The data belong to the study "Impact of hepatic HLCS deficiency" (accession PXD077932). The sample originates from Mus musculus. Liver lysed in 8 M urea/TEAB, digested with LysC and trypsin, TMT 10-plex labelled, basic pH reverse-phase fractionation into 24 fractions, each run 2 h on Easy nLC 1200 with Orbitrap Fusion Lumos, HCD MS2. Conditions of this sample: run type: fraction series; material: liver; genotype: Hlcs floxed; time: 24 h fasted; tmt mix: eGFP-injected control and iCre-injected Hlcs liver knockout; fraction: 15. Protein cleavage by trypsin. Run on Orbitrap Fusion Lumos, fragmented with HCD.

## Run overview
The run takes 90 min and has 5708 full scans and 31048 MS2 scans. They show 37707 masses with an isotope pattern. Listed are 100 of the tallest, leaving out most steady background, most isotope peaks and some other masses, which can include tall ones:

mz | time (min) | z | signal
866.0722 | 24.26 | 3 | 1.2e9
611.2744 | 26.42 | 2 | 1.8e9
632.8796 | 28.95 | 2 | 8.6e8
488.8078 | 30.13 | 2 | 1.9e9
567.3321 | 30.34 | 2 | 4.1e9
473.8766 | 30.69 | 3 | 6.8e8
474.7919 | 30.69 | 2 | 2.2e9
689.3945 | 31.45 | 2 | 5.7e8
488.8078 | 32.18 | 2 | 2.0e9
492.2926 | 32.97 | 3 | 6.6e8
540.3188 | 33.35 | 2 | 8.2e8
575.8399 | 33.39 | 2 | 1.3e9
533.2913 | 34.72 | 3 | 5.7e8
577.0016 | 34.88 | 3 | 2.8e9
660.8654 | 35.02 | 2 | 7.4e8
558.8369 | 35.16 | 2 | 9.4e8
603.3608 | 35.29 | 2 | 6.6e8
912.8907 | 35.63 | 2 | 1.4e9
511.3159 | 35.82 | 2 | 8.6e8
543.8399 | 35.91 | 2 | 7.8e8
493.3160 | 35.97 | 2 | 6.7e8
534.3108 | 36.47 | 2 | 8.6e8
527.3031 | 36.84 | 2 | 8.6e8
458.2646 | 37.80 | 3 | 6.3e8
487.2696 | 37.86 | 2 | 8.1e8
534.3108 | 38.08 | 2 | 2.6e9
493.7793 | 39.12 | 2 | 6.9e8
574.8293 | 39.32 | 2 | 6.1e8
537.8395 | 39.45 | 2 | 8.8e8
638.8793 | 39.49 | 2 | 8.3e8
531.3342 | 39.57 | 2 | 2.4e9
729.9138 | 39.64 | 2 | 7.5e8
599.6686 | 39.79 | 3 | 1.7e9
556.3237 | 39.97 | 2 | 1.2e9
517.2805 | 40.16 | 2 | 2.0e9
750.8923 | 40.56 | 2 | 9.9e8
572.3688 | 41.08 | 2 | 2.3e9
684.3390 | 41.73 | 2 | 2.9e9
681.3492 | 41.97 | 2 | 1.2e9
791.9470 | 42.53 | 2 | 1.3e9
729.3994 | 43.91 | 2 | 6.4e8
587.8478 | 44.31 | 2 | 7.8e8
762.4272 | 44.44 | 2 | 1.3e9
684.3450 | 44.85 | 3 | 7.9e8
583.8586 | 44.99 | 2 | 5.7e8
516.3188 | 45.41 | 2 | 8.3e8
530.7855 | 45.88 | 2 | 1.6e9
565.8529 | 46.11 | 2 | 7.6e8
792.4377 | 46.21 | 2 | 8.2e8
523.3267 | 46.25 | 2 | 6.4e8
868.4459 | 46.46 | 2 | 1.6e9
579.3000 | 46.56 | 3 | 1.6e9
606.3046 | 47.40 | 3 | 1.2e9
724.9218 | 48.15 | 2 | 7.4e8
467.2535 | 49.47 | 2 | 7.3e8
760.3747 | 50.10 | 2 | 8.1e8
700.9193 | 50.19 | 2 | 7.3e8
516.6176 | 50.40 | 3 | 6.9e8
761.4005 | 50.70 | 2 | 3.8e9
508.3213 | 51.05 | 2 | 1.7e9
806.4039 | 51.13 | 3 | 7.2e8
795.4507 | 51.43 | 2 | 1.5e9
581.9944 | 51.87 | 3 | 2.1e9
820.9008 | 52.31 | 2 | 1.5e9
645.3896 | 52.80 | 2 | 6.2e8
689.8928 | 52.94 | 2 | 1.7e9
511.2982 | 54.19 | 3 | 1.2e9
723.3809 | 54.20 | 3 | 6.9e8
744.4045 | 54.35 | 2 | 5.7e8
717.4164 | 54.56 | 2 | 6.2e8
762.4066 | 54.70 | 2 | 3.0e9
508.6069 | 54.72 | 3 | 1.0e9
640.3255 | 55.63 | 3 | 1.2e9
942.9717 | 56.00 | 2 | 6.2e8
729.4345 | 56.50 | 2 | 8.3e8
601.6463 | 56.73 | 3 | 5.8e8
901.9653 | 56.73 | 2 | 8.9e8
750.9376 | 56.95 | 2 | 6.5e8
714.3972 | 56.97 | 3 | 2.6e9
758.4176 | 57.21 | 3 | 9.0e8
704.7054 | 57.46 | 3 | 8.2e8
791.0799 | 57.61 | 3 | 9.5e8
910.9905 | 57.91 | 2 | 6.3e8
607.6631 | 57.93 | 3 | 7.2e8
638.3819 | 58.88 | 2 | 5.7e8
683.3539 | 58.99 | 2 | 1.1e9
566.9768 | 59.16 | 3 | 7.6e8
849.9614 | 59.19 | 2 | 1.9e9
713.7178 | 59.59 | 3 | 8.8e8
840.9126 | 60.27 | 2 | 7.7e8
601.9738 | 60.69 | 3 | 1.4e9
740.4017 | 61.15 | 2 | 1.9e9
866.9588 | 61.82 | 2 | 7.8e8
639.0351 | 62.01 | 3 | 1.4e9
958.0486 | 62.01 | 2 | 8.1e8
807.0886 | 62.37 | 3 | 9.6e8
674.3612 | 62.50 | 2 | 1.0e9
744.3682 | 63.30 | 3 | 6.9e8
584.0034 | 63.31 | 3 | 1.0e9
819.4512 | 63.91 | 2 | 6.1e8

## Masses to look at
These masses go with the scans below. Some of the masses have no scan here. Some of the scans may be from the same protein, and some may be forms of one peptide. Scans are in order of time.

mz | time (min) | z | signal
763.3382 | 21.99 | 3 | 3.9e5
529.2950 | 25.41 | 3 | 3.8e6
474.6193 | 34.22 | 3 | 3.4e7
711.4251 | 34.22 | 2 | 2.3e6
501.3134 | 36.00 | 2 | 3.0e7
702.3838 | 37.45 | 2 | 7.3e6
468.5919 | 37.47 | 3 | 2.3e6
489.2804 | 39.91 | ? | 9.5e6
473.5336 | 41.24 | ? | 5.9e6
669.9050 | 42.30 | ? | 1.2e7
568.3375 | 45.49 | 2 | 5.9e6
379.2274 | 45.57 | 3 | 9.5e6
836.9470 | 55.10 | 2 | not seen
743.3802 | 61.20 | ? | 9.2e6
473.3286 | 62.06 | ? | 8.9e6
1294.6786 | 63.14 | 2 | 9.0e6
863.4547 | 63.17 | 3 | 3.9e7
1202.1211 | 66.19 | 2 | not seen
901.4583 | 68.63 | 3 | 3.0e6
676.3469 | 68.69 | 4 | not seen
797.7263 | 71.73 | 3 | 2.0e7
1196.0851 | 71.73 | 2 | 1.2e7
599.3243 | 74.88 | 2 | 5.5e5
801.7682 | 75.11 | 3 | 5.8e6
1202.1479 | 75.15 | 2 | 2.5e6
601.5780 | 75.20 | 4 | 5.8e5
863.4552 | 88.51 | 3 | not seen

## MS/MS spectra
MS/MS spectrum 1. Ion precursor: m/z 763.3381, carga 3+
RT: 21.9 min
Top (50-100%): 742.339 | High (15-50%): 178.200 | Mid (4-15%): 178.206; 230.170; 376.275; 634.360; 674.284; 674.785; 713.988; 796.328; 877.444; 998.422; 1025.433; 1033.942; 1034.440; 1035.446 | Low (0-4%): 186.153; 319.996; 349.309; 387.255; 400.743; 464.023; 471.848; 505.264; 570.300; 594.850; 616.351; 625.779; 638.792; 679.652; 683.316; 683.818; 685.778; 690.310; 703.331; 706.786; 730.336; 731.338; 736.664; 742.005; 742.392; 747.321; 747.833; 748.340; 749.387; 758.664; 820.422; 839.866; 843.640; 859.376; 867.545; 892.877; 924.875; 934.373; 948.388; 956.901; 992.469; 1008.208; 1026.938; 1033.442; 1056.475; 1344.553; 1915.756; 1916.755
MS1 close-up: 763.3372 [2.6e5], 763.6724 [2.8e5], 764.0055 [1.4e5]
Assigned peaks: 376.275 (y1 +K(+229.16)), 634.360 (y3 +EE), 749.387 (y4 +D), 820.422 (y5 +A), 877.444 (y6 +G), 992.469 (y7 +D), 683.316 (y10(2+) +GRC(+57.02)), 747.833 (y11(2+) +E), 505.264 (b2 +(+229.16)-M(+15.99)Q), 616.351 (y3-H2O), 730.336 (b4-CH4SO), 859.376 (b5-CH4SO), 742.005 (precursor-CH4SO(3+)), 230.170 (tag ion), 683.818 (y10(2+) M+1)
Proposed sequence: (+229.16)-M(+15.99)QC(+57.02)EEGRC(+57.02)DGADEEK(+229.16)
Estimated confidence: 0.90
Alternative assignments: none
From: Protein LLP homolog (Llph, Q9D945)

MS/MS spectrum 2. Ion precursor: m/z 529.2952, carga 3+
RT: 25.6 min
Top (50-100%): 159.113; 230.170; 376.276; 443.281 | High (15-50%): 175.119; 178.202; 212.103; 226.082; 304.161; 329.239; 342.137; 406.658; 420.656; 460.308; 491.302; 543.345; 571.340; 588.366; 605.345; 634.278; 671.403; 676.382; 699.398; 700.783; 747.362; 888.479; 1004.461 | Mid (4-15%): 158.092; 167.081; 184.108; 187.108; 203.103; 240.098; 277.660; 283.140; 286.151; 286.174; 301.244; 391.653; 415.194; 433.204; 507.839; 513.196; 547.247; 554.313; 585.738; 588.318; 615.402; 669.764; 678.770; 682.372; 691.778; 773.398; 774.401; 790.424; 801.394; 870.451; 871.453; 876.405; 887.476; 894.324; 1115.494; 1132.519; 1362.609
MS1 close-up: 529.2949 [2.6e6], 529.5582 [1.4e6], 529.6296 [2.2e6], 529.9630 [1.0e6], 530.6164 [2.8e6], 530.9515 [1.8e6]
Assigned peaks: 376.276 (y1 +K(+229.16)), 491.302 (y2 +D), 605.345 (y3 +N), 676.382 (y4 +A), 790.424 (y5 +N), 887.476 (y6 +P), 329.239 (b1 +(+229.16)-V), 443.281 (b2 +N), 571.340 (b3 +Q), 699.398 (b4 +Q), 588.318 (y3-NH3), 773.398 (y5-NH3), 870.451 (y6-NH3), 554.313 (b3-NH3), 682.372 (b4-NH3), 301.244 (a1), 543.345 (a3), 671.403 (a4), 283.140 (PNA internal), 230.170 (tag ion)
Proposed sequence: (+229.16)-VNQQPNANDK(+229.16)
Estimated confidence: 0.99
Alternative assignments: none
From: Ubiquitin carboxyl-terminal hydrolase 14 (Usp14, Q9JMA1)

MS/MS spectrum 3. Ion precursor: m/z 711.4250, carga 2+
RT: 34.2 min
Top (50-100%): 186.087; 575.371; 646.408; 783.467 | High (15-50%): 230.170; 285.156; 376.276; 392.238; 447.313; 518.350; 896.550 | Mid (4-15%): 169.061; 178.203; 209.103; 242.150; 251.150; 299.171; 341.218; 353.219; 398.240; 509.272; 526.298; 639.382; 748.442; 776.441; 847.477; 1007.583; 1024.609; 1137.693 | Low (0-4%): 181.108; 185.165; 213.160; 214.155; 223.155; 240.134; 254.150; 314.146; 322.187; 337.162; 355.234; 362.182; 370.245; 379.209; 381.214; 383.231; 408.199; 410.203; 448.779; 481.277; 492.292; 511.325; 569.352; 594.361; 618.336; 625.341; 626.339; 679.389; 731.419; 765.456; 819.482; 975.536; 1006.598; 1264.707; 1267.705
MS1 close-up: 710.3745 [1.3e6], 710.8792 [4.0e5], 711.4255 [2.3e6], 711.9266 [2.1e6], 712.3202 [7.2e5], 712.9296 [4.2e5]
Assigned peaks: 376.276 (y1 +K(+229.16)), 447.313 (y2 +A), 518.350 (y3 +A), 575.371 (y4 +G), 646.408 (y5 +A), 783.467 (y6 +H), 392.238 (y6(2+)), 896.550 (y7 +L), 448.779 (y7(2+)), 1024.609 (y8 +Q), 1137.693 (y9 +L), 569.352 (y9(2+)), 186.087 (b2 +GQ), 285.156 (b3 +V), 398.240 (b4 +L), 526.298 (b5 +Q), 639.382 (b6 +L), 776.441 (b7 +H), 847.477 (b8 +A), 975.536 (b10 +GA), 1007.583 (y8-NH3), 169.061 (b2-NH3), 381.214 (b4-NH3), 509.272 (b5-NH3), 370.245 (a4), 748.442 (a7), 819.482 (a8), 181.108 (HA-CO internal), 185.165 (VL-CO internal), 209.103 (HA internal), 213.160 (VL internal), 214.155 (LQ-CO internal), 223.155 (LH-CO internal), 242.150 (LQ internal), 251.150 (LH internal), 322.187 (LHA internal), 337.162 (HAGA internal), 341.218 (QVL internal), 355.234 (LQL internal), 379.209 (QLH internal), 492.292 (LQLH internal), 230.170 (tag ion)
Proposed sequence: GQVLQLHAGAAK(+229.16)
Estimated confidence: 0.99
Alternative assignments: none
From: Peroxisomal 2,4-dienoyl-CoA reductase [(3E)-enoyl-CoA-producing] (Decr2, Q9WV68)

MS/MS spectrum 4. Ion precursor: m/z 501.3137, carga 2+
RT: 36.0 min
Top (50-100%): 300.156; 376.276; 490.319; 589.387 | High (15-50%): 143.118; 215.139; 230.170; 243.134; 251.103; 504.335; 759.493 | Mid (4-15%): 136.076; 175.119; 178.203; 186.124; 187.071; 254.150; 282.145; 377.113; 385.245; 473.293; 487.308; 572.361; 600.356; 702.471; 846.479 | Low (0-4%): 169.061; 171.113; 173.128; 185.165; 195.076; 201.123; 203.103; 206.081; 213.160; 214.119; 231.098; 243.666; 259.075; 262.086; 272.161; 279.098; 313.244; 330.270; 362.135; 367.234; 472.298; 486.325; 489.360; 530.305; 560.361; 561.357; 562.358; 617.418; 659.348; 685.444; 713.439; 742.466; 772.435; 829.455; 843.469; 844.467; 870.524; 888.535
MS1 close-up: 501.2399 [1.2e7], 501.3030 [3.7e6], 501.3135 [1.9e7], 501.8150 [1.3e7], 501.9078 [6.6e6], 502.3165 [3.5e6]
Assigned peaks: 376.276 (y1 +K(+229.16)), 490.319 (y2 +N), 589.387 (y3 +V), 702.471 (y4 +I), 759.493 (y5 +G), 888.535 (y6 +E), 243.134 (b2 +LE), 300.156 (b3 +G), 473.293 (y2-NH3), 572.361 (y3-NH3), 685.444 (y4-NH3), 742.466 (y5-NH3), 870.524 (y6-H2O), 282.145 (b3-H2O), 215.139 (a2), 272.161 (a3), 143.118 (GI-CO internal), 169.061 (EG-H2O internal), 171.113 (GI internal), 185.165 (IV-CO internal), 186.124 (VN-CO internal), 187.071 (EG internal), 213.160 (IV internal), 214.119 (VN internal), 230.170 (tag ion)
Proposed sequence: LEGIVNK(+229.16)
Estimated confidence: 0.99
Alternative assignments: none
From: 26S proteasome non-ATPase regulatory subunit 1 (Psmd1, Q3TXS7)

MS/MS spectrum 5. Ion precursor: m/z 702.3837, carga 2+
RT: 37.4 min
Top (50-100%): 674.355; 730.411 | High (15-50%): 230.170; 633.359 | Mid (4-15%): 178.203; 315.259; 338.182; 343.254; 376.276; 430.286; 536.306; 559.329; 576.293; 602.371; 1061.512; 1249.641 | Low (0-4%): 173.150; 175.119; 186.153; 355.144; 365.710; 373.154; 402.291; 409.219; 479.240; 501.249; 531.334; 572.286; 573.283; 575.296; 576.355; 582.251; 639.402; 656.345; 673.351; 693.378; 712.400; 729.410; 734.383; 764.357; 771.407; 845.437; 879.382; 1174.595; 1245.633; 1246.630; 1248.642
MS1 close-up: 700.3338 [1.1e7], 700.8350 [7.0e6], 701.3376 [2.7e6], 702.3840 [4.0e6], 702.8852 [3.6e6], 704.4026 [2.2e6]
Assigned peaks: 376.276 (y1 +K(+229.16)), 536.306 (y2 +C(+57.02)), 633.359 (y3 +P), 730.411 (y4 +P), 365.710 (y4(2+)), 845.437 (y5 +D), 1061.512 (y7 +SE), 343.254 (b1 +(+229.16)-I), 430.286 (b2 +S), 559.329 (b3 +E), 674.355 (b4 +D), 771.407 (b5 +P), 712.400 (y4-H2O), 656.345 (b4-H2O), 315.259 (a1), 402.291 (a2), 531.334 (a3), 693.378 (precursor-H2O(2+)), 355.144 (PPC(+57.02) internal), 230.170 (tag ion)
Proposed sequence: (+229.16)-ISEDPPC(+57.02)K(+229.16)
Estimated confidence: 0.99
Alternative assignments: none
From: Growth arrest-specific protein 2 (Gas2, P11862)

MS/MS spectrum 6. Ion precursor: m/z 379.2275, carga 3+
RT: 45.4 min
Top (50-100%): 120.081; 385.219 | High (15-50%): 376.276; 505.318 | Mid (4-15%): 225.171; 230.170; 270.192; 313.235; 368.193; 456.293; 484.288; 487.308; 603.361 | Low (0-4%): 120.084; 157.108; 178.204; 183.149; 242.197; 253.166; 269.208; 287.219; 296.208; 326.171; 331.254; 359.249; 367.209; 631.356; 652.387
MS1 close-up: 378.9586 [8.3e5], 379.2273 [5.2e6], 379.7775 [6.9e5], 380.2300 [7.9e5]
Assigned peaks: 376.276 (y1 +K(+229.16)), 505.318 (y2 +E), 253.166 (y2(2+)), 652.387 (y3 +F), 270.192 (b2 +RL), 385.219 (b3 +D), 484.288 (b4 +V), 631.356 (b5 +F), 359.249 (y1-NH3), 487.308 (y2-H2O), 367.209 (b3-H2O), 368.193 (b3-NH3), 242.197 (a2), 456.293 (a4), 603.361 (a5), 120.081 (immonium F), 230.170 (tag ion)
Proposed sequence: RLDVFEK(+229.16)
Estimated confidence: 0.98
Alternative assignments: none
From: 26S proteasome non-ATPase regulatory subunit 1 (Psmd1, Q3TXS7)

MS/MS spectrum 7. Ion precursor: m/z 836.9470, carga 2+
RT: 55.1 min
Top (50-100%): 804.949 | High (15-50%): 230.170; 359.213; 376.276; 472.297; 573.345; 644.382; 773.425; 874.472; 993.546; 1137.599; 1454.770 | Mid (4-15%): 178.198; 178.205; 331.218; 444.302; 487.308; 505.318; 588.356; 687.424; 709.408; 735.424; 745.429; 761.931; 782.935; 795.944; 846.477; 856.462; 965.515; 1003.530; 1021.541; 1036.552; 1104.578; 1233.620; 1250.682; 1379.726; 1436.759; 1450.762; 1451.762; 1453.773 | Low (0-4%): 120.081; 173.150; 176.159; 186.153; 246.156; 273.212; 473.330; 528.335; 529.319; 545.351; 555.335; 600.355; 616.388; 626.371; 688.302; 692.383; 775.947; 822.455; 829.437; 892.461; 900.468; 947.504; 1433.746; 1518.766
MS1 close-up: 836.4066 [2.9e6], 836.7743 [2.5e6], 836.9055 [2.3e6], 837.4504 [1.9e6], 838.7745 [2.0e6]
Assigned peaks: 376.276 (y1 +K(+229.16)), 505.318 (y2 +E), 900.468 (y5 +TFM(+15.99)), 359.213 (b1 +(+229.16)-E), 472.297 (b2 +I), 573.345 (b3 +T), 644.382 (b4 +A), 773.425 (b5 +E), 874.472 (b6 +T), 1021.541 (b7 +F), 487.308 (y2-H2O), 588.356 (y3-CH4SO), 735.424 (y4-CH4SO), 965.515 (y6-CH4SO), 1036.552 (y7-CH4SO), 1137.599 (y8-CH4SO), 1250.682 (y9-CH4SO), 555.335 (b3-H2O), 626.371 (b4-H2O), 856.462 (b6-H2O), 1003.530 (b7-H2O), 1104.578 (b8-CH4SO), 1233.620 (b9-CH4SO), 331.218 (a1), 444.302 (a2), 545.351 (a3), 616.388 (a4), 745.429 (a5), 846.477 (a6), 993.546 (a7), 804.949 (precursor-CH4SO(2+)), 120.081 (immonium F), 230.170 (tag ion)
Proposed sequence: (+229.16)-EITAETFM(+15.99)EK(+229.16)
Estimated confidence: 0.99
Alternative assignments: none
From: Growth arrest-specific protein 2 (Gas2, P11862)

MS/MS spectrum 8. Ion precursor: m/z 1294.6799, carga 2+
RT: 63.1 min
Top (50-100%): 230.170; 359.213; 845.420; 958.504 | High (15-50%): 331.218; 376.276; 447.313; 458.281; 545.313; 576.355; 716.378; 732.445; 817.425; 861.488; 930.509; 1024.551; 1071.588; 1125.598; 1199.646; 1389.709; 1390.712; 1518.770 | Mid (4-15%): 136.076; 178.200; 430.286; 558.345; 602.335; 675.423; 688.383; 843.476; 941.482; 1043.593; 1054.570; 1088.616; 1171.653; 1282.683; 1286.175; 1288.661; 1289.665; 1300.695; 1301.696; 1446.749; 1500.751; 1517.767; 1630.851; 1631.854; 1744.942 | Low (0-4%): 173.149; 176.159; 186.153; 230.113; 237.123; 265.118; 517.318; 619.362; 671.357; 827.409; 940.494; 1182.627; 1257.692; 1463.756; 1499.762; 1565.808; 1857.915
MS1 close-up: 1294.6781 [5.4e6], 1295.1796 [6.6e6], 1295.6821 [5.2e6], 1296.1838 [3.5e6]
Assigned peaks: 376.276 (y1 +K(+229.16)), 447.313 (y2 +A), 576.355 (y3 +E), 675.423 (y4 +V), 732.445 (y5 +G), 861.488 (y6 +E), 1024.551 (y7 +Y), 1125.598 (y8 +T), 1288.661 (y9 +Y), 1389.709 (y10 +T), 1517.767 (y11 +Q), 1630.851 (y12 +I), 359.213 (b1 +(+229.16)-E), 458.281 (b2 +V), 545.313 (b3 +S), 602.335 (b4 +G), 716.378 (b5 +N), 845.420 (b6 +E), 958.504 (b7 +L), 1071.588 (b8 +I), 1199.646 (b9 +Q), 1300.695 (b10 +T), 1463.756 (b11 +Y), 558.345 (y3-H2O), 843.476 (y6-H2O), 1499.762 (y11-H2O), 1500.751 (y11-NH3), 827.409 (b6-H2O), 940.494 (b7-H2O), 941.482 (b7-NH3), 1054.570 (b8-NH3), 1182.627 (b9-NH3), 1282.683 (b10-H2O), 331.218 (a1), 430.286 (a2), 517.318 (a3), 688.383 (a5), 817.425 (a6), 930.509 (a7), 1043.593 (a8), 1171.653 (a9), 1286.175 (precursor-NH3(2+)), 230.113 (QT internal), 237.123 (TY-CO internal), 265.118 (TY internal), 136.076 (immonium Y), 230.170 (tag ion), 1289.665 (y9 M+1), 1301.696 (b10 M+1), 1390.712 (y10 M+1), 1518.770 (y11 M+1)
Proposed sequence: (+229.16)-EVSGNELIQTYTYEGVEAK(+229.16)
Estimated confidence: 0.99
Alternative assignments: none
From: Fatty acid-binding protein, intestinal (Fabp2, P55050)

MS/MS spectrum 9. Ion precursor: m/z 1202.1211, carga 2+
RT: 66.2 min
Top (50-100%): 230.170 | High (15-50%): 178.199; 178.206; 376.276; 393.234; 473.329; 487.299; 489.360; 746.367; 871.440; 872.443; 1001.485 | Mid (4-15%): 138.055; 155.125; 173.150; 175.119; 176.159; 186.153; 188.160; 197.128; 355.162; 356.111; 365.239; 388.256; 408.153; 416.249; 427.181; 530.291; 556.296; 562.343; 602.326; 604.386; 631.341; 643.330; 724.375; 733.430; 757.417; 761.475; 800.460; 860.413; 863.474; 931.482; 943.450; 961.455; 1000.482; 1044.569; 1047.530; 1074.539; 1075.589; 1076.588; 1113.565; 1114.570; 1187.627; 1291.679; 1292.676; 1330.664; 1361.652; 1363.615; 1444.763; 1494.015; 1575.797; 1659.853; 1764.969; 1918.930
Assigned peaks: 376.276 (y1 +K(+229.16)), 489.360 (y2 +L), 604.386 (y3 +D), 733.430 (y4 +E), 1075.589 (y8), 602.326 (y9(2+) +Q), 393.234 (b1 +(+229.16)-Y), 556.296 (b2 +Y), 643.330 (b3 +S), 871.440 (b5 +LD), 1000.482 (b6 +E), 1113.565 (b7 +L), 872.443 (y14-NH3(2+)), 365.239 (a1), 230.170 (tag ion), 1076.588 (y8 M+1), 1114.570 (b7 M+1)
Proposed sequence: (+229.16)-YYSLDELSQGGVEEDLK(+229.16)
Estimated confidence: 0.99
Alternative assignments: none
From: Serine/threonine-protein phosphatase CPPED1 (Cpped1, Q8BFS6)
Further peaks fit a co-eluting peptide: (+229.16)-WNTDNTLGTEITVEDQLAR [z=2] - 175.119 (y1), 487.299 (y4), 530.291 (b2), 631.341 (b3), 746.367 (b4), 860.413 (b5), 931.482 (y8), 961.455 (b6), 1044.569 (y9), 1074.539 (b7), 1361.652 (b10), 1444.763 (y13), 1659.853 (y15), 1918.930 (b15)

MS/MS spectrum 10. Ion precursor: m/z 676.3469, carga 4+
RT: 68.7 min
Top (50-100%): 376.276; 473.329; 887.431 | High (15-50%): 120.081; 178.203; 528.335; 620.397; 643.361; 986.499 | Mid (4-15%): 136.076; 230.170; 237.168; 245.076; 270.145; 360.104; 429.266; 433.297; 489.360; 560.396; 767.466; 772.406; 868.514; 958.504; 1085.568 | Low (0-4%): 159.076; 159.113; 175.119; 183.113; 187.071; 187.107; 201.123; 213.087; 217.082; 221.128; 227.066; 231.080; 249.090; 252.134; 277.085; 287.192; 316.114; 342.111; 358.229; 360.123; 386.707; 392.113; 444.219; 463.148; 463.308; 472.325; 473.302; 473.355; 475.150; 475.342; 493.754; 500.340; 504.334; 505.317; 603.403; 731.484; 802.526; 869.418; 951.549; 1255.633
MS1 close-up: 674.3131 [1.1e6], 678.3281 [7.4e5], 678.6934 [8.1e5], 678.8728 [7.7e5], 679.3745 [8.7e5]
Assigned peaks: 376.276 (y1 +K(+229.16)), 473.329 (y2 +P), 237.168 (y2(2+)), 620.397 (y3 +F), 767.466 (y4 +F), 868.514 (y5 +T), 287.192 (b1 +(+229.16)-G), 358.229 (b2 +A), 429.266 (b3 +A), 528.335 (b4 +V), 643.361 (b5 +D), 772.406 (b6 +E), 887.431 (b7 +D), 986.499 (b8 +V), 1085.568 (b9 +V), 951.549 (y6-CH4SO), 869.418 (b7-H2O), 1255.633 (b11-H2O), 500.340 (a4), 958.504 (a8), 159.076 (AD-CO internal), 159.113 (SV-CO internal), 183.113 (VT-H2O internal), 187.071 (AD internal), 187.107 (SV internal), 201.123 (VT internal), 217.082 (DE-CO internal), 227.066 (DE-H2O internal), 231.080 (M(+15.99)T-H2O internal), 245.076 (DE internal), 249.090 (M(+15.99)T internal), 277.085 (EM(+15.99) internal), 316.114 (ADE internal), 360.104 (DED internal), 392.113 (DEM(+15.99) internal), 463.148 (ADEM(+15.99) internal), 120.081 (immonium F), 230.170 (tag ion)
Proposed sequence: (+229.16)-GAAVDEDVVTSVADEM(+15.99)TFFPK(+229.16)
Estimated confidence: 0.99
Alternative assignments: none
From: Torsin-1B (Tor1b, Q9ER41)

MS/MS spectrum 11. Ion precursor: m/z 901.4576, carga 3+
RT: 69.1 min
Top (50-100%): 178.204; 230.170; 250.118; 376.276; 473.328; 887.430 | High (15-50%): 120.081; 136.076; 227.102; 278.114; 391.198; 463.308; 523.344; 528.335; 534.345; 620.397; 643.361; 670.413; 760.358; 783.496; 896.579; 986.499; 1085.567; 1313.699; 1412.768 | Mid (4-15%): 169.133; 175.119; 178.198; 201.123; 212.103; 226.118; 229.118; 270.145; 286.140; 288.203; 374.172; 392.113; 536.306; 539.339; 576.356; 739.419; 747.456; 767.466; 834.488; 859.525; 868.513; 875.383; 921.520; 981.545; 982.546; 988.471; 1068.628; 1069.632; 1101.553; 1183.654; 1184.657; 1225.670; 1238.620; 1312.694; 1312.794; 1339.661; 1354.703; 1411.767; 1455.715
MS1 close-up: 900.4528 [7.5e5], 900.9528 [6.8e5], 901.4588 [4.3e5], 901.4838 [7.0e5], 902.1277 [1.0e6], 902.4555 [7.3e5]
The same neutral mass as scan 10, at another charge and at about the same time. Shared peaks include scan 10's b7, b8, b9, y1, y2, y3, y4 and y5.
Assigned peaks: 376.276 (y1 +K(+229.16)), 473.328 (y2 +P), 620.397 (y3 +F), 767.466 (y4 +F), 868.513 (y5 +T), 528.335 (b4), 643.361 (b5 +D), 887.430 (b7 +ED), 986.499 (b8 +V), 1085.567 (b9 +V), 1354.703 (b12-H2O), 286.140 (AVD internal), 392.113 (DEM(+15.99) internal), 120.081 (immonium F), 230.170 (tag ion)
Proposed sequence: (+229.16)-GAAVDEDVVTSVADEM(+15.99)TFFPK(+229.16)
Estimated confidence: 0.99
Alternative assignments: none
From: Torsin-1B (Tor1b, Q9ER41)

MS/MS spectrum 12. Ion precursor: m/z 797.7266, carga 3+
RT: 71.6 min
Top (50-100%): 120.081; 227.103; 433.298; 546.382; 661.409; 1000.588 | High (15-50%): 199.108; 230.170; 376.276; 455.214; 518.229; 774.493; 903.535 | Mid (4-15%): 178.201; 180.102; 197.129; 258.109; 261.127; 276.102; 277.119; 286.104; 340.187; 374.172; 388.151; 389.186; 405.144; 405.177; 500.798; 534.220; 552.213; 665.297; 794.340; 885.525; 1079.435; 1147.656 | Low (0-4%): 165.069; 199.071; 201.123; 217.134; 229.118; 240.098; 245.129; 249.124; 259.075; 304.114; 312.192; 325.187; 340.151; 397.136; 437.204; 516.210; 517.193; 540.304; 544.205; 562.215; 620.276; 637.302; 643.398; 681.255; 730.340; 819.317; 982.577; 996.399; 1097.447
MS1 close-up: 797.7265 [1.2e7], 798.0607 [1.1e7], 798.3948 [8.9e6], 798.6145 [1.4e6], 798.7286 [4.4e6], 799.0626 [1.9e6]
Assigned peaks: 376.276 (y1 +K(+229.16)), 433.298 (y2 +G), 546.382 (y3 +L), 661.409 (y4 +D), 774.493 (y5 +I), 903.535 (y6 +E), 1000.588 (y7 +P), 500.798 (y7(2+)), 1147.656 (y8 +F), 261.127 (b2 +IM(+15.99)), 389.186 (b3 +Q), 518.229 (b4 +E), 665.297 (b5 +F), 794.340 (b6 +E), 996.399 (b8 +SD), 1097.447 (b9 +T), 643.398 (y4-H2O), 885.525 (y6-H2O), 982.577 (y7-H2O), 197.129 (b2-CH4SO), 325.187 (b3-CH4SO), 730.340 (b6-CH4SO), 1079.435 (b9-H2O), 637.302 (a5), 199.108 (PE-CO internal), 201.123 (ID-CO internal), 217.134 (FP-CO internal), 227.103 (PE internal), 229.118 (ID internal), 240.098 (QE-H2O internal), 245.129 (FP internal), 249.124 (TF internal), 258.109 (QE internal), 276.102 (M(+15.99)Q internal), 277.119 (EF internal), 286.104 (SDT-H2O internal), 304.114 (SDT internal), 340.187 (PEI internal), 374.172 (FPE internal), 405.144 (M(+15.99)QE internal), 405.177 (QEF internal), 455.214 (PEID internal), 534.220 (QEFE internal), 552.213 (M(+15.99)QEF internal), 120.081 (immonium F), 230.170 (tag ion)
Proposed sequence: IM(+15.99)QEFESDTFFPEIDLGK(+229.16)
Estimated confidence: 0.99
Alternative assignments: none
From: Dihydrofolate reductase (Dhfr, P00375)

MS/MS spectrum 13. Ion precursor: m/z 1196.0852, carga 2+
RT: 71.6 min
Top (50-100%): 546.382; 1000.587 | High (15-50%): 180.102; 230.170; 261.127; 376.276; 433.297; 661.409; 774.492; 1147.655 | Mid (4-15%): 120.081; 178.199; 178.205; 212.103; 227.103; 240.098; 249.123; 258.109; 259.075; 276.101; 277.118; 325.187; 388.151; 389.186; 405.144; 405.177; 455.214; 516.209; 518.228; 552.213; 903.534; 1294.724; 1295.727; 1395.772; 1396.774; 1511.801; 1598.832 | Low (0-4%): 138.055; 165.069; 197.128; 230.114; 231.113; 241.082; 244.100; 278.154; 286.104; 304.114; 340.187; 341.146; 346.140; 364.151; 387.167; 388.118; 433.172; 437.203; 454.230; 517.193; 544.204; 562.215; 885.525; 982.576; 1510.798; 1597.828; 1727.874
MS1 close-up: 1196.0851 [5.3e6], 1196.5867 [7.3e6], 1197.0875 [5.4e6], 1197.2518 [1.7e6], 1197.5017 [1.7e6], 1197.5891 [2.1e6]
Same neutral mass as scan 12, in a different charge state and at about the same time. Recurring here: scan 12's y1, y2, y3, y4, y5, y6, y7 and y8.
Assigned peaks: 376.276 (y1 +K(+229.16)), 433.297 (y2 +G), 546.382 (y3 +L), 661.409 (y4 +D), 774.492 (y5 +I), 903.534 (y6 +E), 1000.587 (y7 +P), 1147.655 (y8 +F), 1294.724 (y9 +F), 1395.772 (y10 +T), 1510.798 (y11 +D), 1597.828 (y12 +S), 261.127 (b2 +IM(+15.99)), 389.186 (b3 +Q), 518.228 (b4 +E), 885.525 (y6-H2O), 982.576 (y7-H2O), 197.128 (b2-CH4SO), 325.187 (b3-CH4SO), 454.230 (b4-CH4SO), 227.103 (PE internal), 230.114 (QE-CO internal), 231.113 (TF-H2O internal), 240.098 (QE-H2O internal), 249.123 (TF internal), 258.109 (QE internal), 276.101 (M(+15.99)Q internal), 277.118 (EF internal), 286.104 (SDT-H2O internal), 304.114 (SDT internal), 340.187 (PEI internal), 346.140 (FES-H2O internal), 364.151 (FES internal), 387.167 (QEF-H2O internal), 405.144 (M(+15.99)QE internal), 405.177 (QEF internal), 455.214 (PEID internal), 552.213 (M(+15.99)QEF internal), 120.081 (immonium F), 230.170 (tag ion), 1295.727 (y9 M+1), 1396.774 (y10 M+1), 1598.832 (y12 M+1)
Proposed sequence: IM(+15.99)QEFESDTFFPEIDLGK(+229.16)
Estimated confidence: 0.99
Alternative assignments: none
From: Dihydrofolate reductase (Dhfr, P00375)

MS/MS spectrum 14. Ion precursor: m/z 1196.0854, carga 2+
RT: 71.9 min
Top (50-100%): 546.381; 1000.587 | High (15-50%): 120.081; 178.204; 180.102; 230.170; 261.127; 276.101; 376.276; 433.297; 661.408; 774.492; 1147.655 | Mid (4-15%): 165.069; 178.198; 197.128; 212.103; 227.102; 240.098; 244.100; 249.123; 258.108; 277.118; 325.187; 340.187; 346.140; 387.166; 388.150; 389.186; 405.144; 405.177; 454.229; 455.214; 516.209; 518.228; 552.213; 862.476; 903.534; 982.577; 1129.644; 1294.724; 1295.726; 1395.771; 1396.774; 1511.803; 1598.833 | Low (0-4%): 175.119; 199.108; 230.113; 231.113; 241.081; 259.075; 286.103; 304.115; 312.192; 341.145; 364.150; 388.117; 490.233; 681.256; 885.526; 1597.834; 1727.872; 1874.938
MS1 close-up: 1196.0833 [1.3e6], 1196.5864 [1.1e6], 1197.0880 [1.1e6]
Same precursor as scan 13 and at about the same time. Recurring here: scan 13's y4, y5, y6, y7, y8, y9, y10 and y12.
Assigned peaks: 376.276 (y1 +K(+229.16)), 433.297 (y2 +G), 546.381 (y3 +L), 661.408 (y4 +D), 774.492 (y5 +I), 903.534 (y6 +E), 1000.587 (y7 +P), 1147.655 (y8 +F), 1294.724 (y9 +F), 1395.771 (y10 +T), 1597.834 (y12 +SD), 261.127 (b2 +IM(+15.99)), 389.186 (b3 +Q), 518.228 (b4 +E), 885.526 (y6-H2O), 982.577 (y7-H2O), 1129.644 (y8-H2O), 197.128 (b2-CH4SO), 325.187 (b3-CH4SO), 454.229 (b4-CH4SO), 490.233 (a4), 199.108 (PE-CO internal), 227.102 (PE internal), 230.113 (QE-CO internal), 231.113 (TF-H2O internal), 240.098 (QE-H2O internal), 249.123 (TF internal), 258.108 (QE internal), 276.101 (M(+15.99)Q internal), 277.118 (EF internal), 286.103 (SDT-H2O internal), 304.115 (SDT internal), 340.187 (PEI internal), 346.140 (FES-H2O internal), 364.150 (FES internal), 387.166 (QEF-H2O internal), 405.144 (M(+15.99)QE internal), 405.177 (QEF internal), 455.214 (PEID internal), 552.213 (M(+15.99)QEF internal), 120.081 (immonium F), 230.170 (tag ion), 1295.726 (y9 M+1), 1396.774 (y10 M+1)
Proposed sequence: IM(+15.99)QEFESDTFFPEIDLGK(+229.16)
Estimated confidence: 0.99
Alternative assignments: none
From: Dihydrofolate reductase (Dhfr, P00375)

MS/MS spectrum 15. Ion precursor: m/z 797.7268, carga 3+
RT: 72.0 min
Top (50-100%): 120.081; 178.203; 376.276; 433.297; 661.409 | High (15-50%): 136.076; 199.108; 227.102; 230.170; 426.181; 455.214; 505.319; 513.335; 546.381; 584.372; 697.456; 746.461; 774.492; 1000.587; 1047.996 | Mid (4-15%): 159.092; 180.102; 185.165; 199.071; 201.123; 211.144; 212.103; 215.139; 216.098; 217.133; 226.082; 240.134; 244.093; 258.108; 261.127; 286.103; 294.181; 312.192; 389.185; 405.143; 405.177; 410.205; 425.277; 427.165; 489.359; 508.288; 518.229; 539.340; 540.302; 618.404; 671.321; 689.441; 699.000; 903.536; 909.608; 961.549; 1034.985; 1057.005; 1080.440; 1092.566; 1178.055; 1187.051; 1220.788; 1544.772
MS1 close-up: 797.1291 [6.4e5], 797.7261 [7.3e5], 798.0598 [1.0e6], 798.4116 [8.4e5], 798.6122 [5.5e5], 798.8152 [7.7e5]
Same precursor as scan 12 and at about the same time. The peaks in common include that scan's b4, y1, y2, y3, y4, y5, y6 and y7.
Assigned peaks: 376.276 (y1 +K(+229.16)), 433.297 (y2 +G), 546.381 (y3 +L), 661.409 (y4 +D), 774.492 (y5 +I), 903.536 (y6 +E), 1000.587 (y7 +P), 261.127 (b2 +IM(+15.99)), 389.185 (b3 +Q), 518.229 (b4 +E), 405.143 (M(+15.99)QE internal), 405.177 (QEF internal), 455.214 (PEID internal), 120.081 (immonium F), 230.170 (tag ion)
Proposed sequence: IM(+15.99)QEFESDTFFPEIDLGK(+229.16)
Estimated confidence: 0.99
Alternative assignments: none
From: Dihydrofolate reductase (Dhfr, P00375)

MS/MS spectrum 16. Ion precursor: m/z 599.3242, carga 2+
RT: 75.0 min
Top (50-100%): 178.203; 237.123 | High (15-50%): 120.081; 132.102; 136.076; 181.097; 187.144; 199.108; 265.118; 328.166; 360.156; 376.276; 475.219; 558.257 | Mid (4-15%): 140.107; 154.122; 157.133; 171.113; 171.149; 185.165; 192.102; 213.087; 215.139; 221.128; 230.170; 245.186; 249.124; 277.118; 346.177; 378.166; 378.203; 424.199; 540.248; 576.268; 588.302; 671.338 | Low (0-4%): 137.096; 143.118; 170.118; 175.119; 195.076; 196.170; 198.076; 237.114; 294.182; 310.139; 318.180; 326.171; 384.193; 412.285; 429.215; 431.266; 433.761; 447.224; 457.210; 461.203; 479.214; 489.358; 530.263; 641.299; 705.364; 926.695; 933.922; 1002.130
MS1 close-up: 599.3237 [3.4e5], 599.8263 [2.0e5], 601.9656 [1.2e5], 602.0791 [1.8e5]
Assigned peaks: no ion series assigned
Proposed sequence: unknown

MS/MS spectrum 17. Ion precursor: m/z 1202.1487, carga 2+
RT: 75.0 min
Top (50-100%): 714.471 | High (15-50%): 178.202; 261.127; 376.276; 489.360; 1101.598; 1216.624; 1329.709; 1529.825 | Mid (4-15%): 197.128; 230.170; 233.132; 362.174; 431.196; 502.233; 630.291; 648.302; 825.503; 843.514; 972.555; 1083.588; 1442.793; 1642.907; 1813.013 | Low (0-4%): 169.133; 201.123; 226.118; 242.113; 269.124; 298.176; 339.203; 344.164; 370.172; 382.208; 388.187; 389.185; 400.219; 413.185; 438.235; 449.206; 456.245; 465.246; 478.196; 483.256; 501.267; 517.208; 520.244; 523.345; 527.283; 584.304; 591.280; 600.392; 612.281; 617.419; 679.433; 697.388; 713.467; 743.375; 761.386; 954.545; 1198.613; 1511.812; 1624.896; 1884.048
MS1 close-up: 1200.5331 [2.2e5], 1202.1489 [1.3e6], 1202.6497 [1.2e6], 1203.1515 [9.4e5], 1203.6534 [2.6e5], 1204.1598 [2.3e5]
Assigned peaks: 376.276 (y1 +K(+229.16)), 489.360 (y2 +L), 617.419 (y3 +Q), 714.471 (y4 +P), 843.514 (y5 +E), 972.555 (y6 +E), 1101.598 (y7 +E), 1216.624 (y8 +D), 1329.709 (y9 +L), 1442.793 (y10 +L), 1529.825 (y11 +S), 1642.907 (y12 +I), 1813.013 (y14 +GI), 1884.048 (y15 +A), 261.127 (b2 +M(+15.99)I), 362.174 (b3 +T), 449.206 (b4 +S), 520.244 (b5 +A), 591.280 (b6 +A), 648.302 (b7 +G), 761.386 (b8 +I), 600.392 (y3-NH3), 825.503 (y5-H2O), 954.545 (y6-H2O), 1083.588 (y7-H2O), 1198.613 (y8-H2O), 1511.812 (y11-H2O), 1624.896 (y12-H2O), 197.128 (b2-CH4SO), 298.176 (b3-CH4SO), 344.164 (b3-H2O), 431.196 (b4-H2O), 456.245 (b5-CH4SO), 502.233 (b5-H2O), 527.283 (b6-CH4SO), 584.304 (b7-CH4SO), 630.291 (b7-H2O), 697.388 (b8-CH4SO), 743.375 (b8-H2O), 233.132 (a2), 201.123 (IS internal), 226.118 (PQ internal), 339.203 (PQL internal), 230.170 (tag ion)
Proposed sequence: M(+15.99)ITSAAGIISLLDEEEPQLK(+229.16)
Estimated confidence: 0.99
Alternative assignments: none
From: 26S proteasome non-ATPase regulatory subunit 1 (Psmd1, Q3TXS7)

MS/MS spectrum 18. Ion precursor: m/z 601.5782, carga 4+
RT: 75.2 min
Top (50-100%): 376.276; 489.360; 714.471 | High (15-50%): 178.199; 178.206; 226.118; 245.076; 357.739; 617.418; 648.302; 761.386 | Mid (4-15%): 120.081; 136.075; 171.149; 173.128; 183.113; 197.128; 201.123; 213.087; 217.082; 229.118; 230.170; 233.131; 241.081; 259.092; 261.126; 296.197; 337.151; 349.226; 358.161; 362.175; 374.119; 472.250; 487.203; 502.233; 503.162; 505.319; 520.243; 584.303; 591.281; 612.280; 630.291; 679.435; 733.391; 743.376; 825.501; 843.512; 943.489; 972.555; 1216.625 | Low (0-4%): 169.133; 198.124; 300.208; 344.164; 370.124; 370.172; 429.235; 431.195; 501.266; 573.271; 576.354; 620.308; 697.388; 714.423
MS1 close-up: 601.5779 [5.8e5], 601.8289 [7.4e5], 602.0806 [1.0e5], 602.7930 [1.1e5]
Same neutral mass as scan 17, at another charge and at about the same time. The peaks in common include that scan's b8, y1, y2, y3, y4, y5, y6 and y8.
Assigned peaks: 376.276 (y1 +K(+229.16)), 489.360 (y2 +L), 617.418 (y3 +Q), 714.471 (y4 +P), 357.739 (y4(2+)), 843.512 (y5 +E), 972.555 (y6 +E), 1216.625 (y8 +DE), 261.126 (b2 +M(+15.99)I), 362.175 (b3 +T), 520.243 (b5 +SA), 591.281 (b6 +A), 648.302 (b7 +G), 761.386 (b8 +I), 349.226 (y4-NH3(2+)), 825.501 (y5-H2O), 197.128 (b2-CH4SO), 344.164 (b3-H2O), 431.195 (b4-H2O), 502.233 (b5-H2O), 573.271 (b6-H2O), 584.303 (b7-CH4SO), 630.291 (b7-H2O), 697.388 (b8-CH4SO), 743.376 (b8-H2O), 943.489 (b10-H2O), 233.131 (a2), 620.308 (a7), 733.391 (a8), 173.128 (IS-CO internal), 183.113 (IS-H2O internal), 198.124 (PQ-CO internal), 201.123 (IS internal), 217.082 (DE-CO internal), 226.118 (PQ internal), 229.118 (LD internal), 241.081 (EE-H2O internal), 245.076 (DE internal), 259.092 (EE internal), 358.161 (LDE internal), 374.119 (DEE internal), 429.235 (SLLD internal), 487.203 (LDEE internal), 503.162 (DEEE internal), 230.170 (tag ion)
Proposed sequence: M(+15.99)ITSAAGIISLLDEEEPQLK(+229.16)
Estimated confidence: 0.99
Alternative assignments: none
From: 26S proteasome non-ATPase regulatory subunit 1 (Psmd1, Q3TXS7)

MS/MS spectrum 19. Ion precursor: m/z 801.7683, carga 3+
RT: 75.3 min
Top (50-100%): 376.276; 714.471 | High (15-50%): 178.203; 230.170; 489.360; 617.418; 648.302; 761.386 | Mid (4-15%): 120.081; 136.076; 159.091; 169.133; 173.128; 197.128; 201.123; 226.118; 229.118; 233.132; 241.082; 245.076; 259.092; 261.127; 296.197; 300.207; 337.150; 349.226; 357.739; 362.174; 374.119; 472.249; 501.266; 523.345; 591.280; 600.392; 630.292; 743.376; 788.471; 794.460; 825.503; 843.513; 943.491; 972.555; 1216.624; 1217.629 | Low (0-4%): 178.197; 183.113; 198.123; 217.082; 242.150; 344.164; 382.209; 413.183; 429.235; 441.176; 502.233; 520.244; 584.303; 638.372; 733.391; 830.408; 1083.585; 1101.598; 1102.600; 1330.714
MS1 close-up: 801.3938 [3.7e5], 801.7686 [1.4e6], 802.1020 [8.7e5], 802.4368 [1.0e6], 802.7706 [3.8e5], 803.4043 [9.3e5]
Same neutral mass as scan 17, in a different charge state and at about the same time. Shared peaks include that scan's y1, y2, y3, y4, y5, y6, y7 and y8.
Assigned peaks: 376.276 (y1 +K(+229.16)), 489.360 (y2 +L), 617.418 (y3 +Q), 714.471 (y4 +P), 357.739 (y4(2+)), 843.513 (y5 +E), 972.555 (y6 +E), 1101.598 (y7 +E), 1216.624 (y8 +D), 261.127 (b2 +M(+15.99)I), 362.174 (b3 +T), 520.244 (b5 +SA), 591.280 (b6 +A), 648.302 (b7 +G), 761.386 (b8 +I), 600.392 (y3-NH3), 349.226 (y4-NH3(2+)), 825.503 (y5-H2O), 1083.585 (y7-H2O), 197.128 (b2-CH4SO), 344.164 (b3-H2O), 502.233 (b5-H2O), 584.303 (b7-CH4SO), 630.292 (b7-H2O), 743.376 (b8-H2O), 943.491 (b10-H2O), 233.132 (a2), 733.391 (a8), 173.128 (IS-CO internal), 183.113 (IS-H2O internal), 198.123 (PQ-CO internal), 201.123 (IS internal), 217.082 (DE-CO internal), 226.118 (PQ internal), 229.118 (LD internal), 241.082 (EE-H2O internal), 242.150 (QL internal), 245.076 (DE internal), 259.092 (EE internal), 374.119 (DEE internal), 429.235 (SLLD internal), 230.170 (tag ion), 1102.600 (y7 M+1), 1217.629 (y8 M+1)
Proposed sequence: M(+15.99)ITSAAGIISLLDEEEPQLK(+229.16)
Estimated confidence: 0.99
Alternative assignments: none
From: 26S proteasome non-ATPase regulatory subunit 1 (Psmd1, Q3TXS7)

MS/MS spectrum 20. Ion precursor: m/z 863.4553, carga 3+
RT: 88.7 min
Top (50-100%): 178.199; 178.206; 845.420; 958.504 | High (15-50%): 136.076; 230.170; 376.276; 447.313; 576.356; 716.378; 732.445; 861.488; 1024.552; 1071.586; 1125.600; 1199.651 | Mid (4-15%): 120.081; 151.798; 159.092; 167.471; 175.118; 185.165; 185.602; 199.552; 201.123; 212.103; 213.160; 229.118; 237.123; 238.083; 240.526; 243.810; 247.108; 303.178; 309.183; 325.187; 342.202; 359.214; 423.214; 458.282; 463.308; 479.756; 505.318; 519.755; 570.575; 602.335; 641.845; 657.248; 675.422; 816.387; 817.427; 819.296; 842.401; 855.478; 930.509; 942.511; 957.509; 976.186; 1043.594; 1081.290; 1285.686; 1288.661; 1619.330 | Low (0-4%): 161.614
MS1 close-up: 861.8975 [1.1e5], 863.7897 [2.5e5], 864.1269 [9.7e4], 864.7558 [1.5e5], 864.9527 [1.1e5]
The same neutral mass as scan 8, in a different charge state, but 26 min later. Recurring here: that scan's y2, y3, y4, y5, y6, y7, y8 and y9.
Assigned peaks: 376.276 (y1 +K(+229.16)), 447.313 (y2 +A), 576.356 (y3 +E), 675.422 (y4 +V), 732.445 (y5 +G), 861.488 (y6 +E), 1024.552 (y7 +Y), 1125.600 (y8 +T), 1288.661 (y9 +Y), 359.214 (b1 +(+229.16)-E), 458.282 (b2 +V), 602.335 (b4 +SG), 716.378 (b5 +N), 845.420 (b6 +E), 958.504 (b7 +L), 1071.586 (b8 +I), 1199.651 (b9 +Q), 817.427 (a6), 930.509 (a7), 1043.594 (a8), 201.123 (VE-CO internal), 229.118 (VE internal), 136.076 (immonium Y), 230.170 (tag ion)
Proposed sequence: (+229.16)-EVSGNELIQTYTYEGVEAK(+229.16)
Estimated confidence: 0.99
Alternative assignments: none
From: Fatty acid-binding protein, intestinal (Fabp2, P55050)

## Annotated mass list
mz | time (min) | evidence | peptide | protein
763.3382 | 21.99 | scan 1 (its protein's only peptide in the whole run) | (+229.16)-M(+15.99)QC(+57.02)EEGRC(+57.02)DGADEEK(+229.16) | Llph (rests on one peptide)
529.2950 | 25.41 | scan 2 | (+229.16)-VNQQPNANDK(+229.16) | Usp14
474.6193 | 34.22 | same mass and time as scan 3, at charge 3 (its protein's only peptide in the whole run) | GQVLQLHAGAAK(+229.16) | Decr2 (rests on one peptide)
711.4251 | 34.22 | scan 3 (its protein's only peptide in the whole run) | GQVLQLHAGAAK(+229.16) | Decr2 (rests on one peptide)
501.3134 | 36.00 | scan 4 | LEGIVNK(+229.16) | Psmd1
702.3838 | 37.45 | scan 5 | (+229.16)-ISEDPPC(+57.02)K(+229.16) | Gas2
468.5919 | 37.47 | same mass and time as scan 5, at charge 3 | (+229.16)-ISEDPPC(+57.02)K(+229.16) | Gas2
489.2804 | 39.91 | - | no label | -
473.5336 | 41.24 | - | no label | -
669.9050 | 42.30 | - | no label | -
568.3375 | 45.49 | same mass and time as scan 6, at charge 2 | RLDVFEK(+229.16) | Psmd1
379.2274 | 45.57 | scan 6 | RLDVFEK(+229.16) | Psmd1
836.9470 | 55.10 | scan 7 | (+229.16)-EITAETFM(+15.99)EK(+229.16) | Gas2
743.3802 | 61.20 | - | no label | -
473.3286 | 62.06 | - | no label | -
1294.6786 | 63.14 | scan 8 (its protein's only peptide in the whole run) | (+229.16)-EVSGNELIQTYTYEGVEAK(+229.16) | Fabp2 (rests on one peptide)
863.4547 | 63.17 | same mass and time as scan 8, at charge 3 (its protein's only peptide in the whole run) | (+229.16)-EVSGNELIQTYTYEGVEAK(+229.16) | Fabp2 (rests on one peptide)
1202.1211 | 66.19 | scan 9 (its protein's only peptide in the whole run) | (+229.16)-YYSLDELSQGGVEEDLK(+229.16) | Cpped1 (rests on one peptide)
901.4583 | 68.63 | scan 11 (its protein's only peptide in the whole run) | (+229.16)-GAAVDEDVVTSVADEM(+15.99)TFFPK(+229.16) | Tor1b (rests on one peptide)
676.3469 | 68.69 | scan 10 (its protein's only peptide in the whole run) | (+229.16)-GAAVDEDVVTSVADEM(+15.99)TFFPK(+229.16) | Tor1b (rests on one peptide)
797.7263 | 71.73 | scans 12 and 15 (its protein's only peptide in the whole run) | IM(+15.99)QEFESDTFFPEIDLGK(+229.16) | Dhfr (rests on one peptide)
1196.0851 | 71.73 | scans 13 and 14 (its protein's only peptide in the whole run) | IM(+15.99)QEFESDTFFPEIDLGK(+229.16) | Dhfr (rests on one peptide)
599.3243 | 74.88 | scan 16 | no label | -
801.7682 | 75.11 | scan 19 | M(+15.99)ITSAAGIISLLDEEEPQLK(+229.16) | Psmd1
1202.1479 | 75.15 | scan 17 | M(+15.99)ITSAAGIISLLDEEEPQLK(+229.16) | Psmd1
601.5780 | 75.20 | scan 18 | M(+15.99)ITSAAGIISLLDEEEPQLK(+229.16) | Psmd1
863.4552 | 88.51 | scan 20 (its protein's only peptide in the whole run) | (+229.16)-EVSGNELIQTYTYEGVEAK(+229.16) | Fabp2 (rests on one peptide)

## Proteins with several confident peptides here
- Scans 4, 6, 17, 18 and 19: 3 peptides of 26S proteasome non-ATPase regulatory subunit 1 (Psmd1, Q3TXS7). These scans cover residues 1-20, 130-136 and 159-165 of its 953 residues.
- Scans 5 and 7: 2 peptides of Growth arrest-specific protein 2 (Gas2, P11862). These scans cover residues 52-61 and 210-217 of its 314 residues.